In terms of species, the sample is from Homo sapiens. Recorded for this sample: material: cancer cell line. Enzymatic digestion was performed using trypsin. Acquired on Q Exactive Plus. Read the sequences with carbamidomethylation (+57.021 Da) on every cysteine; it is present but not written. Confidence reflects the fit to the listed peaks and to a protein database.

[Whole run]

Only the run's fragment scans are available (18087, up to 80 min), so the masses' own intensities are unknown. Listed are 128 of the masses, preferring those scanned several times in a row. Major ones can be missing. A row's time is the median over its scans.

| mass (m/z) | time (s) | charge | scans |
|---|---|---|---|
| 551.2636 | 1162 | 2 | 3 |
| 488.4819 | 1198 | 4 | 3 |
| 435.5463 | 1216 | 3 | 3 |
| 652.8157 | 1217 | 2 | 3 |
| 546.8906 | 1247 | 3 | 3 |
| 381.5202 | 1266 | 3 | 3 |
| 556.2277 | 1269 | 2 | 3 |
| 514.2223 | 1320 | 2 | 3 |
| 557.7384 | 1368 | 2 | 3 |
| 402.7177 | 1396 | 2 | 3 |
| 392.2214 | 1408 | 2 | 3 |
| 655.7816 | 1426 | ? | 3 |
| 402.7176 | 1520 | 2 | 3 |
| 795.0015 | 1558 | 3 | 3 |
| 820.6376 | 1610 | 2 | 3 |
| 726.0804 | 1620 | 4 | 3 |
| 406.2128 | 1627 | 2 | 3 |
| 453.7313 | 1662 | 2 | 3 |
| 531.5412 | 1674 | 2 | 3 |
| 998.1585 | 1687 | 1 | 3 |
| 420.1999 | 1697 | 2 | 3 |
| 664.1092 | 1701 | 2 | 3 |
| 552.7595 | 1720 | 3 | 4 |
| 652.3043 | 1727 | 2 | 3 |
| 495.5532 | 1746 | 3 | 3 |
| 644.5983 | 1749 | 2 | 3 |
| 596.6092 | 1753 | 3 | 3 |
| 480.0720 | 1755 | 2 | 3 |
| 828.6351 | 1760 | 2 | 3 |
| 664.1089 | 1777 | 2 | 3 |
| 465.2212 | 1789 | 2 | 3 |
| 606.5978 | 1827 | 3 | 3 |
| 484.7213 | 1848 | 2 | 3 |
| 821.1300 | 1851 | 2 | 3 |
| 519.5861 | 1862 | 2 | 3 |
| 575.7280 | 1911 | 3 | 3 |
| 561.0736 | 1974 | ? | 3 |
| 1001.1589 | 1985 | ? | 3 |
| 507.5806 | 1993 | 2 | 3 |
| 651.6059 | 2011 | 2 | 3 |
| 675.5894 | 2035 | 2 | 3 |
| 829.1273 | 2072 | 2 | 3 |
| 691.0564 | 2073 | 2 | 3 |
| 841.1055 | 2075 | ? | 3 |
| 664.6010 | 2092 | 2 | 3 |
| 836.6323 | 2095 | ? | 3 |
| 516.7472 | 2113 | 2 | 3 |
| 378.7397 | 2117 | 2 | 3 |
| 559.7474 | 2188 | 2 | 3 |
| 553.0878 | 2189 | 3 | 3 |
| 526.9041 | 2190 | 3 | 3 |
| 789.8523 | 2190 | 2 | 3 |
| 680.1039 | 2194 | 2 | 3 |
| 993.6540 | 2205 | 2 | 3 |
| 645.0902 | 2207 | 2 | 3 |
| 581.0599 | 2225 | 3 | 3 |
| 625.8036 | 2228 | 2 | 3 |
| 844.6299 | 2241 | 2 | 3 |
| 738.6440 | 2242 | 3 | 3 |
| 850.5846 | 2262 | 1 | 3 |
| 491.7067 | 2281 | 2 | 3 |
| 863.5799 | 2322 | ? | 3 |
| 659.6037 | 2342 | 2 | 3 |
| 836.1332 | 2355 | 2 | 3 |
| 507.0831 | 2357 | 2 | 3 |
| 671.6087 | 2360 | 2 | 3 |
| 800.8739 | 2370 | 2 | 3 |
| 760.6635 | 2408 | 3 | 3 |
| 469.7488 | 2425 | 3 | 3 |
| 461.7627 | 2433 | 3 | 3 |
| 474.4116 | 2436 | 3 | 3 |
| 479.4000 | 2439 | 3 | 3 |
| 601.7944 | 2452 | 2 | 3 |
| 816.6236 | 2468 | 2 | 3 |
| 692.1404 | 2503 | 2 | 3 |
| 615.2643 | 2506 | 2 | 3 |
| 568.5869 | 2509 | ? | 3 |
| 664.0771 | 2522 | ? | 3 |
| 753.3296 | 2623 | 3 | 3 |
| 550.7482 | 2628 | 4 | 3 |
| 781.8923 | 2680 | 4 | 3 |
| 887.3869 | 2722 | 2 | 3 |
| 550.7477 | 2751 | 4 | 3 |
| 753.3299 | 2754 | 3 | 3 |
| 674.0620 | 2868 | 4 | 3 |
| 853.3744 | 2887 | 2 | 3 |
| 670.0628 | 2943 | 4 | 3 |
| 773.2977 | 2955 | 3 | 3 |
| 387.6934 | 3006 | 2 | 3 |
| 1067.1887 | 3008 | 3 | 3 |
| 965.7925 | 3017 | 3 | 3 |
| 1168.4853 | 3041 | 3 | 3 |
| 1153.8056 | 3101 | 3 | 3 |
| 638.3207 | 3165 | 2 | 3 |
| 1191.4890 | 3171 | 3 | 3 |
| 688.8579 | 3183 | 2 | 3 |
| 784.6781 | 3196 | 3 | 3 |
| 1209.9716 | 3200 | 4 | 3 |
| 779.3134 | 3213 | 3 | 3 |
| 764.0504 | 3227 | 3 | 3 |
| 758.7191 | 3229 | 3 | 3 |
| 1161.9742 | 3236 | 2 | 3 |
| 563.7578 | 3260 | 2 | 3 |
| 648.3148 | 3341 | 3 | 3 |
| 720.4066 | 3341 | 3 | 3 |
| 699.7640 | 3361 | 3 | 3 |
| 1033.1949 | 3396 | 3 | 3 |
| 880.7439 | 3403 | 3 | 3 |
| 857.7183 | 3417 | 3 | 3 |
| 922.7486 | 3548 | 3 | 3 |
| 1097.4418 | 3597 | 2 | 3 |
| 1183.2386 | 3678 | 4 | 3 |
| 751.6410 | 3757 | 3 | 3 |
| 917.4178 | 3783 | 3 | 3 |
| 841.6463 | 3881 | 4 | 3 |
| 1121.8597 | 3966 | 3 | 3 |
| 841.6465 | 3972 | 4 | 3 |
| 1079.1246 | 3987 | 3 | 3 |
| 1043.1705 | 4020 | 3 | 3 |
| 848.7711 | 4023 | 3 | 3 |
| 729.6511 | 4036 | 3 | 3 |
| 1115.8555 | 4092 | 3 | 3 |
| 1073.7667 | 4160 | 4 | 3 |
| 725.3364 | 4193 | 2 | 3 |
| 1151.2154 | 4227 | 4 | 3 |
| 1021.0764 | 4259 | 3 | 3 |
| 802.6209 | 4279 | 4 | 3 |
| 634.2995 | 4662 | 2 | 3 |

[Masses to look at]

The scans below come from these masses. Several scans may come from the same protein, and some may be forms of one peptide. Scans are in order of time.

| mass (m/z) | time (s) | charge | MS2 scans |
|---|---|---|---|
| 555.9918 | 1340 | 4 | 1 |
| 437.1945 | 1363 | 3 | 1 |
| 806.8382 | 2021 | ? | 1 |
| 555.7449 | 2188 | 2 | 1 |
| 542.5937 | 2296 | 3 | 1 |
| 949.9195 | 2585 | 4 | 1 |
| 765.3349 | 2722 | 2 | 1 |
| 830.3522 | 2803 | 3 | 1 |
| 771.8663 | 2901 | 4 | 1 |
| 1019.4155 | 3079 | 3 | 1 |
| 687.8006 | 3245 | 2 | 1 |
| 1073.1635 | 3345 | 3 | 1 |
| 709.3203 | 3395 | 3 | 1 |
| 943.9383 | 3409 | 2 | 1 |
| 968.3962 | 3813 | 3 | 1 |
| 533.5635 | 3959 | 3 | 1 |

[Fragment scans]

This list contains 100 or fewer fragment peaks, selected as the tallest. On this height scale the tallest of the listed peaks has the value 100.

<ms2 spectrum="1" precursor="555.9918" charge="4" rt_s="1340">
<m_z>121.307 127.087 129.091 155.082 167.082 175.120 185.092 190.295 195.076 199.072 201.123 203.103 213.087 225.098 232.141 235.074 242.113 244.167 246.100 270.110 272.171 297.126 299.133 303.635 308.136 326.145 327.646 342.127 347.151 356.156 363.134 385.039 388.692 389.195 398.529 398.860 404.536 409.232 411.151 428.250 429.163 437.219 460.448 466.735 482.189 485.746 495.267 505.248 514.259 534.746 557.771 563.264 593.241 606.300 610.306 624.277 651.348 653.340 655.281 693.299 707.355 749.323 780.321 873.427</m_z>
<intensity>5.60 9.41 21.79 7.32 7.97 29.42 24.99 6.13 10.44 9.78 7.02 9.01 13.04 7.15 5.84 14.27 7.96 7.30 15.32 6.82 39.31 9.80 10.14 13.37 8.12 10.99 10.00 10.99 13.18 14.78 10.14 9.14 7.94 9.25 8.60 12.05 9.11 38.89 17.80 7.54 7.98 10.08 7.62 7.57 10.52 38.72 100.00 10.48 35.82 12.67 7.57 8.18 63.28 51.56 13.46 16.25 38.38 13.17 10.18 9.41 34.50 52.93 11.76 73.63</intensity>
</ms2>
Peak annotations: int. GP-CO 127.087 | int. GP 155.082 | int. PS-H2O 167.082 | y1+ 175.120 | int. PS 185.092 | b2+ 225.098 | int. PSG 242.113 | int. PSN 299.133 | b6-H2O++ 303.635 | b3-H2O+ 308.136 | b3+ 326.145 | b7-H2O++ 347.151 | b7++ 356.156 | y7-H3PO4++ 388.692 | y3+ 409.232 | y7-NH3++ 429.163 | y8-H3PO4++ 437.219 | y9-H3PO4++ 485.746 | y10-H3PO4++ 514.259 | y11-H3PO4++ 557.771 | y12-H3PO4++ 606.300 | y5+ 610.306 | b6+ 624.277 | y12++ 655.281 | b7-H2O+ 693.299 | y6+ 707.355 | b8-H2O+ 780.321 | y8-H3PO4+ 873.427
ID: HSTPSNSSNPSGPPS(+79.97)PNSPHR - 0.99

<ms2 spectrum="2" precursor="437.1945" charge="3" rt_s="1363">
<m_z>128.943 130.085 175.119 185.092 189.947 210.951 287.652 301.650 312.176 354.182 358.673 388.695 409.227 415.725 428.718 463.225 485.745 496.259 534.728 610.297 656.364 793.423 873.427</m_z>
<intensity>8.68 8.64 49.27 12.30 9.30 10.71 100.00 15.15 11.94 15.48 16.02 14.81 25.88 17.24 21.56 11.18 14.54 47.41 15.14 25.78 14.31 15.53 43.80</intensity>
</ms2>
Against scan 1, this peptide measures about 911.38 Da lighter. Shared peaks include scan 1's y1+, y3+ and y5+.
Peak annotations: y1+ 175.119 | b2+ 185.092 | y2+ 312.176 | y6++ 354.182 | y7-H3PO4++ 388.695 | y3+ 409.227 | y9-H3PO4++ 485.745 | y4+ 496.259 | y9++ 534.728 | y5+ 610.297 | y8-H3PO4+ 873.427
ID: PSGPPS(+79.97)PNSPHR - 0.99

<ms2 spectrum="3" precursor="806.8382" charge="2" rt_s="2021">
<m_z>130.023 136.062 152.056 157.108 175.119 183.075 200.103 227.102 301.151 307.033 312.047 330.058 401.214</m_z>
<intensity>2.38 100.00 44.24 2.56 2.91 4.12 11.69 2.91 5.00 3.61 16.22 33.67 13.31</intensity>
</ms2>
Peak annotations: y1-H2O+ 157.108 | y1+ 175.119 | b2-NH3+ 183.075 | b2+ 200.103 | b3+ 301.151 | y3+ 401.214
ID: AQTPESCGSLT(+79.97)PER - 0.45 or AQTPESCGS(+79.97)LTPER - 0.20 or AQTPES(+79.97)CGSLTPER - 0.20
Too few site-determining ions to place the modification firmly.

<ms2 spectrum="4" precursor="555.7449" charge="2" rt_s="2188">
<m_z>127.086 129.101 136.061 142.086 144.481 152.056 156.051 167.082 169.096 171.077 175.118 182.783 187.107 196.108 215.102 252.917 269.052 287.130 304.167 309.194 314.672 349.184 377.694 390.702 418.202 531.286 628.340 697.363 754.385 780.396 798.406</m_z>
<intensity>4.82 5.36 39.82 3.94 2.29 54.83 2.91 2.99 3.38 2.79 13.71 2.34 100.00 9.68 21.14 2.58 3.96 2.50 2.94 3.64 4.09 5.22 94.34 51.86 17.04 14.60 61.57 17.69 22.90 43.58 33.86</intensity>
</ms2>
Peak annotations: y1+ 175.118 | a2+ 187.107 | b2+ 215.102 | int. TS(+79.97) 269.052 | y2-NH3+ 287.130 | y5++ 314.672 | y6-H3PO4++ 349.184 | y3+ 418.202 | y4+ 531.286 | y5+ 628.340 | y6-H3PO4+ 697.363 | y7-H3PO4+ 798.406
ID: DVTS(+79.97)PINER - 0.99

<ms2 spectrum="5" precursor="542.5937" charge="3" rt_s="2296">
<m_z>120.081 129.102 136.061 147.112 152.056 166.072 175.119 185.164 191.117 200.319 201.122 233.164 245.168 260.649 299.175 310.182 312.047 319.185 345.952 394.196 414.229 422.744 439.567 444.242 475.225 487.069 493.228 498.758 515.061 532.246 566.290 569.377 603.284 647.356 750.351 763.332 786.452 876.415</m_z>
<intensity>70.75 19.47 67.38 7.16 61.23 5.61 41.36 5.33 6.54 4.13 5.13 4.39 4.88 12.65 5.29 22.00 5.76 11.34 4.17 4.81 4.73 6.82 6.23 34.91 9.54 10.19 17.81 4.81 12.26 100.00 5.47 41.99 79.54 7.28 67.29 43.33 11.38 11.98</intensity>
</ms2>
Peak annotations: imm(F) 120.081 | y1+ 175.119 | y4+ 475.225 | y5+ 532.246 | b6-H3PO4+ 566.290 | y6+ 603.284 | y7+ 750.351 | b7+ 763.332 | b8+ 876.415
ID: KPSSS(+79.97)PVIFAGGQDR - 0.65 or KPSS(+79.97)SPVIFAGGQDR - 0.20 or KPS(+79.97)SSPVIFAGGQDR - 0.15
Too few site-determining ions to place the modification firmly.

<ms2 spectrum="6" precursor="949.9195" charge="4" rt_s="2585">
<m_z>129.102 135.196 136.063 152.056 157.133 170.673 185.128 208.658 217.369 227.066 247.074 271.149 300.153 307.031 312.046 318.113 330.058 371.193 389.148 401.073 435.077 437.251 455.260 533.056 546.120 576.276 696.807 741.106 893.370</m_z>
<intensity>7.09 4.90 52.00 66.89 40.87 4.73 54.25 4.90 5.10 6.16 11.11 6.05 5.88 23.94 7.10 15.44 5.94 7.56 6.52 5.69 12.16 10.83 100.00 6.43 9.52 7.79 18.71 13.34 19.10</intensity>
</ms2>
Peak annotations: y1-H2O+ 129.102 | a2+ 157.133 | b2+ 185.128 | int. MD 247.074 | int. AMD 318.113 | int. AMDA 389.148 | y4-H2O+ 437.251 | y4+ 455.260 | y12++ 696.807 | y8+ 893.370
ID: LAMDAYSSNQTHSLNPLLSHGS(+79.97)PHHQPSSS(+79.97)PPNK - 0.15 or LAMDAYS(+79.97)SNQTHSLNPLLSHGSPHHQPSSS(+79.97)PPNK - 0.05 or LAMDAYSSNQTHS(+79.97)LNPLLSHGSPHHQPSSS(+79.97)PPNK - 0.05 or LAMDAYSS(+79.97)NQTHSLNPLLSHGSPHHQPSSS(+79.97)PPNK - 0.05
Too few site-determining ions to place the modification firmly.

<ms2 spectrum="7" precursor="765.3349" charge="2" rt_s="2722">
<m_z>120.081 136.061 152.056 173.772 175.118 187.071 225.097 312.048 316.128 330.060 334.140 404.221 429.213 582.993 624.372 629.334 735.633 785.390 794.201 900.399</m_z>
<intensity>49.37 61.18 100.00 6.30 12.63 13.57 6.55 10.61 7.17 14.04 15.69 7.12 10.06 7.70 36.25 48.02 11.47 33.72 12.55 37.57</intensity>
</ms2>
Peak annotations: imm(F) 120.081 | y1+ 175.118 | b2+ 187.071 | b3-H2O+ 316.128 | b3+ 334.140 | y3+ 404.221 | b4-H2O+ 429.213 | y5+ 629.334 | y7-H3PO4+ 785.390 | b9-H3PO4+ 900.399
ID: EGFLAES(+79.97)SPQTQR - 0.55 or EGFLAESS(+79.97)PQTQR - 0.40
Too few site-determining ions to place the modification firmly.

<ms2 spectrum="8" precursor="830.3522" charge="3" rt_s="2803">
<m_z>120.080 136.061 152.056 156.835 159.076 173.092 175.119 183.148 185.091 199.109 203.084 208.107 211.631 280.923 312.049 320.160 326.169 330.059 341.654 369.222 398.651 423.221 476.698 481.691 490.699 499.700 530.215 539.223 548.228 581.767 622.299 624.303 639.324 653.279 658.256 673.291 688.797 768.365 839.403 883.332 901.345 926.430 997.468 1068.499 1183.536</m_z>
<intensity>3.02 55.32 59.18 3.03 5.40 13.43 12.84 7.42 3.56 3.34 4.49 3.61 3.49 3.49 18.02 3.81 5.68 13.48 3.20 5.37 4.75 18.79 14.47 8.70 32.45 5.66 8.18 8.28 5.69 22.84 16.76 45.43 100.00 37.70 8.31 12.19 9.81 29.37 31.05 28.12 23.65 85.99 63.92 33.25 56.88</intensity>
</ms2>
Peak annotations: imm(F) 120.080 | int. AS 159.076 | b2+ 173.092 | y1+ 175.119 | int. PID 326.169 | int. PPID 423.221 | b10-H3PO4++ 499.700 | b11-H3PO4++ 548.228 | y5-NH3+ 622.299 | y5+ 639.324 | b6+ 658.256 | y6+ 768.365 | y7+ 839.403 | b9-H3PO4+ 901.345 | y8+ 926.430 | y9+ 997.468 | y10+ 1068.499 | y11+ 1183.536
ID: TATCHSSSS(+79.97)PPIDAASAEPYGFR - 0.60 or TATCHSSS(+79.97)SPPIDAASAEPYGFR - 0.25 or TATCHSS(+79.97)SSPPIDAASAEPYGFR - 0.10
Too few site-determining ions to place the modification firmly.

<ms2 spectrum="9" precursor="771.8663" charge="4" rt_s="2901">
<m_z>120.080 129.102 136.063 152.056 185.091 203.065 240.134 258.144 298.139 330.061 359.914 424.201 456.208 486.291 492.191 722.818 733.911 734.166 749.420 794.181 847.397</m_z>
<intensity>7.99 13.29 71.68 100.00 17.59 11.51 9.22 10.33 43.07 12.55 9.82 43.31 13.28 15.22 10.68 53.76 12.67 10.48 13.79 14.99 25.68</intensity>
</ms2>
Peak annotations: y1-H2O+ 129.102 | b2+ 203.065 | y2-H2O+ 258.144 | b3-H2O+ 298.139 | y7++ 424.201 | b5-H2O+ 456.208 | y4+ 486.291 | y7-H3PO4+ 749.420 | y7+ 847.397
ID: DSISAVSSEKVSPSKSPSLS(+79.97)PSPPS(+79.97)PLEK - 0.20 or DSISAVSSEKVS(+79.97)PSKSPSLSPSPPS(+79.97)PLEK - 0.15 or DSISAVSSEKVSPSKS(+79.97)PSLSPSPPS(+79.97)PLEK - 0.10
Too few site-determining ions to place the modification firmly.

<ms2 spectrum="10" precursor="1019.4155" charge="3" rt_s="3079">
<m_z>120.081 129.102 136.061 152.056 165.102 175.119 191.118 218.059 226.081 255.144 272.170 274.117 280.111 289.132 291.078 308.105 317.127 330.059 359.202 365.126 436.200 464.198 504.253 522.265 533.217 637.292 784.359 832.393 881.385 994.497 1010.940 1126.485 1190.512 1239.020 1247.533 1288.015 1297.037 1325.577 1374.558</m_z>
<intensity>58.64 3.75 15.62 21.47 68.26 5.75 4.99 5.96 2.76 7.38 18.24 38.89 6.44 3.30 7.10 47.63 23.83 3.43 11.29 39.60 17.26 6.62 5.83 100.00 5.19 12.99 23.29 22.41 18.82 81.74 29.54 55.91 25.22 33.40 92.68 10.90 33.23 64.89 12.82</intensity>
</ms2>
Peak annotations: imm(F) 120.081 | y1+ 175.119 | int. CG 218.059 | y2-NH3+ 255.144 | y2+ 272.170 | a2+ 280.111 | b2+ 308.105 | int. CGV 317.127 | y3+ 359.202 | b3+ 365.126 | a4+ 436.200 | b4+ 464.198 | y4-H2O+ 504.253 | y4+ 522.265 | y5+ 637.292 | y6+ 784.359 | y14-H3PO4++ 832.393 | y14++ 881.385 | y8+ 994.497 | y19-H3PO4++ 1126.485 | y21-H2O++ 1288.015
ID: FCGVNETENEDNTNRDS(+79.97)PIFDYSPR - 0.85 or FCGVNETENEDNT(+79.97)NRDSPIFDYSPR - 0.10
Too few site-determining ions to place the modification firmly.

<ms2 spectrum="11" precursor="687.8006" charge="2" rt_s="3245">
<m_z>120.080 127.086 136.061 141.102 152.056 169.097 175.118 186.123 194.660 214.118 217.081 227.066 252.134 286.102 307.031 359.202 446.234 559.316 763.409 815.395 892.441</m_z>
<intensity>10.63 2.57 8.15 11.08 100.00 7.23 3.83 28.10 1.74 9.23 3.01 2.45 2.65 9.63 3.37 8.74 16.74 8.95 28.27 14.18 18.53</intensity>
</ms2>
Peak annotations: imm(F) 120.080 | y1+ 175.118 | b2+ 217.081 | b3-H3PO4+ 286.102 | y3+ 359.202 | y4+ 446.234 | y5+ 559.316 | y7+ 763.409 | y8+ 892.441
ID: SES(+79.97)VEGFLSPSR - 0.95 or S(+79.97)ESVEGFLSPSR - 0.05
Too few site-determining ions to place the modification firmly.

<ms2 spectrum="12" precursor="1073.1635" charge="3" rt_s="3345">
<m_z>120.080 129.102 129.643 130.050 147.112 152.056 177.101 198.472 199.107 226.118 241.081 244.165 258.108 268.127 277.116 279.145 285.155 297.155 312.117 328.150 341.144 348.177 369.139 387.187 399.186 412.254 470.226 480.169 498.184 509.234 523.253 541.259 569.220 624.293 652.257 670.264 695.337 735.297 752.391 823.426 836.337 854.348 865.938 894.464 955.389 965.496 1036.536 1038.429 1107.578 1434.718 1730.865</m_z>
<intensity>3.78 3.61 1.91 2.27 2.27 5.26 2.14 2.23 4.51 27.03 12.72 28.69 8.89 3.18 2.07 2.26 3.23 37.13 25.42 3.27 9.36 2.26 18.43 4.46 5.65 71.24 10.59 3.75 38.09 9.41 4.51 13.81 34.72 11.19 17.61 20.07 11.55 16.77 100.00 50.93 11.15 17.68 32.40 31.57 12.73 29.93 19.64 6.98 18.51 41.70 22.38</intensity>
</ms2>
Peak annotations: y1-H2O+ 129.102 | y1+ 147.112 | int. PT 199.107 | int. PQ 226.118 | b2-H3PO4+ 241.081 | y2+ 244.165 | int. EAG 258.108 | int. AAAA 285.155 | int. PQA 297.155 | b3-H3PO4+ 312.117 | int. PTE 328.150 | int. PQD 341.144 | b4-H3PO4+ 369.139 | int. APTE 399.186 | y4+ 412.254 | int. PTEAA 470.226 | b5-H3PO4+ 498.184 | int. PQDPA 509.234 | int. PTEAAA 541.259 | b6-H3PO4+ 569.220 | int. PQAPTE 624.293 | b7-H3PO4+ 670.264 | y7+ 752.391 | y8+ 823.426 | y18++ 865.938 | y9+ 894.464 | y10+ 965.496 | y11+ 1036.536 | y12+ 1107.578 | y15+ 1434.718 | y18+ 1730.865
ID: (+42.01)-S(+79.97)EAGEATTTTTTTLPQAPTEAAAAAPQDPAPK - 0.99

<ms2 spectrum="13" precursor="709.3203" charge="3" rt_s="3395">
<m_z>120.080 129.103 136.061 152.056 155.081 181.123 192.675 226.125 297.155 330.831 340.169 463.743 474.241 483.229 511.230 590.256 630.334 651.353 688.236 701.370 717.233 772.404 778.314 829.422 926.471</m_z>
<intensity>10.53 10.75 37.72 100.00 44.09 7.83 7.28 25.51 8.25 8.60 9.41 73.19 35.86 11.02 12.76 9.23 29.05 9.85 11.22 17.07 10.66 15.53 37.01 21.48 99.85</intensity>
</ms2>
Peak annotations: int. PG 155.081 | int. PGAA 297.155 | y12++ 463.743 | y6+ 474.241 | int. PPGMGA 511.230 | b7-H3PO4+ 590.256 | y8+ 630.334 | b7+ 688.236 | y9+ 701.370 | y10+ 772.404 | b9-H3PO4+ 778.314 | y11+ 829.422 | y12+ 926.471
ID: (-17.03)-QSGT(+79.97)PPGMGAPGVPGAAGVGGAGGR - 0.70 or (-17.03)-QS(+79.97)GTPPGMGAPGVPGAAGVGGAGGR - 0.20
Too few site-determining ions to place the modification firmly.

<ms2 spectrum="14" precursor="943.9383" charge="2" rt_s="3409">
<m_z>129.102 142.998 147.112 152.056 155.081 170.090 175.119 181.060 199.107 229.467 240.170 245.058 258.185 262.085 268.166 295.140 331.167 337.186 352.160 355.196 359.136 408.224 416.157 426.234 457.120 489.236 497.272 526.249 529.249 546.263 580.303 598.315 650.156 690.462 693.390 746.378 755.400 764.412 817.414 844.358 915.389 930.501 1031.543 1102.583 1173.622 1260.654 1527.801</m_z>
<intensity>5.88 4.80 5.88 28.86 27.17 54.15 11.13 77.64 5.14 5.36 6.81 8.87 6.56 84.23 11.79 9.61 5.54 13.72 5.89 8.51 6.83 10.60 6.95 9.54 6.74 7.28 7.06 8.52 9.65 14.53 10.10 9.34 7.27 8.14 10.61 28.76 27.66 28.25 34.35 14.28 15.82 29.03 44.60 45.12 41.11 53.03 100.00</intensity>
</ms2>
Peak annotations: int. PG 155.081 | y1+ 175.119 | b2-NH3+ 245.058 | b2+ 262.085 | int. PGL 268.166 | b3-CH4SO+ 295.140 | y3-H3PO4+ 331.167 | b4-CH4SO+ 352.160 | int. PGLS 355.196 | b3+ 359.136 | b4+ 416.157 | int. PGLSA 426.234 | y5-H3PO4+ 489.236 | int. PGLSAA 497.272 | b5+ 529.249 | y6-H3PO4+ 546.263 | y8-H3PO4+ 746.378 | y17-H3PO4++ 764.412 | y9-H3PO4+ 817.414 | y8+ 844.358 | y9+ 915.389 | y10-H3PO4+ 930.501 | y11-H3PO4+ 1031.543 | y12-H3PO4+ 1102.583 | y13-H3PO4+ 1173.622 | y14-H3PO4+ 1260.654 | y17-H3PO4+ 1527.801
ID: NM(+15.99)PGLSAATLASLGGTSS(+79.97)R - 0.45 or NM(+15.99)PGLSAATLASLGGTS(+79.97)SR - 0.40 or NM(+15.99)PGLSAATLASLGGT(+79.97)SSR - 0.15
Too few site-determining ions to place the modification firmly.

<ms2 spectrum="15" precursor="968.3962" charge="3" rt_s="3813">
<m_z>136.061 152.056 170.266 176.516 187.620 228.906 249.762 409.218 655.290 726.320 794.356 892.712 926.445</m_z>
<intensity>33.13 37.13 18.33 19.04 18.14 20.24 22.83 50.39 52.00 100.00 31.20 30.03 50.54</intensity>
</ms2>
Peak annotations: y3+ 409.218 | y5+ 655.290 | y6+ 726.320 | y8+ 926.445
ID: SEQSSM(+15.99)SIEFGQES(+79.97)PEQSLAMDFSR - 0.30 or S(+79.97)EQSSM(+15.99)SIEFGQESPEQSLAMDFSR - 0.10 or SEQS(+79.97)SM(+15.99)SIEFGQESPEQSLAMDFSR - 0.05 or SEQSS(+79.97)M(+15.99)SIEFGQESPEQSLAMDFSR - 0.05
Too few site-determining ions to place the modification firmly.

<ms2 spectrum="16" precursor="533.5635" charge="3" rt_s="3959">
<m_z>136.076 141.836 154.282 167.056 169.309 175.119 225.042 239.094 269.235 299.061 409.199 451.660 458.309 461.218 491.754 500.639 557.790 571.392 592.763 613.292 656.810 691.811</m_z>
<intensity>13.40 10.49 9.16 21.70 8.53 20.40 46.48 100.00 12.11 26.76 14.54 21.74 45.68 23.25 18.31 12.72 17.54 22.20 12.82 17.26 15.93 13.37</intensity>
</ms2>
Peak annotations: -
ID: none found

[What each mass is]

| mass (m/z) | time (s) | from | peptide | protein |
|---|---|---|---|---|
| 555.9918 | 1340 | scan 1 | HSTPSNSSNPSGPPS(+79.97)PNSPHR | CDC42BPB |
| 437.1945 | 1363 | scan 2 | PSGPPS(+79.97)PNSPHR | CDC42BPB |
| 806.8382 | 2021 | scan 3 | AQTPESCGSLT(+79.97)PER (site uncertain) | FILIP1L |
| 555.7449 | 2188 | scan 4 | DVTS(+79.97)PINER | ANKS3 |
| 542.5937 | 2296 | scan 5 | KPSSS(+79.97)PVIFAGGQDR (site uncertain) | PCBP2 |
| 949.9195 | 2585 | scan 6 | LAMDAYSSNQTHSLNPLLSHGS(+79.97)PHHQPSSS(+79.97)PPNK (only a guess) | HNF1B, if the peptide is right |
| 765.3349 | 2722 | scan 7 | EGFLAES(+79.97)SPQTQR (site uncertain) | ANKS3 |
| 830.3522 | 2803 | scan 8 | TATCHSSSS(+79.97)PPIDAASAEPYGFR (site uncertain) | MAP1B |
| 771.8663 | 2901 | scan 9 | DSISAVSSEKVSPSKSPSLS(+79.97)PSPPS(+79.97)PLEK (only a guess) | MAP1B, if the peptide is right |
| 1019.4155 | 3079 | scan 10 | FCGVNETENEDNTNRDS(+79.97)PIFDYSPR (site uncertain) | DST |
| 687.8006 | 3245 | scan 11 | SES(+79.97)VEGFLSPSR (site uncertain) | CAMSAP2 |
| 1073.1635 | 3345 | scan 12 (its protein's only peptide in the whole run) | (+42.01)-S(+79.97)EAGEATTTTTTTLPQAPTEAAAAAPQDPAPK | YBX3 (rests on one peptide) |
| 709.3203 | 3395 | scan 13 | (-17.03)-QSGT(+79.97)PPGMGAPGVPGAAGVGGAGGR (site uncertain) | RELCH |
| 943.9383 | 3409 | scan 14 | NM(+15.99)PGLSAATLASLGGTSS(+79.97)R (site uncertain) | LRRFIP1 |
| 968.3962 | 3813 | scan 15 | SEQSSM(+15.99)SIEFGQES(+79.97)PEQSLAMDFSR (only a guess) | MAP1B, if the peptide is right |
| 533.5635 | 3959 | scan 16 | unknown | - |

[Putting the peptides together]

- Scans 1 and 2: 2 peptides of Serine/threonine-protein kinase MRCK beta (CDC42BPB, Q9Y5S2). These scans cover residues 1676-1696 of its 1711 residues.
- Scans 4 and 7: 2 peptides of Ankyrin repeat and SAM domain-containing protein 3 (ANKS3, Q6ZW76). These scans cover residues 317-325 and 409-421 of its 656 residues.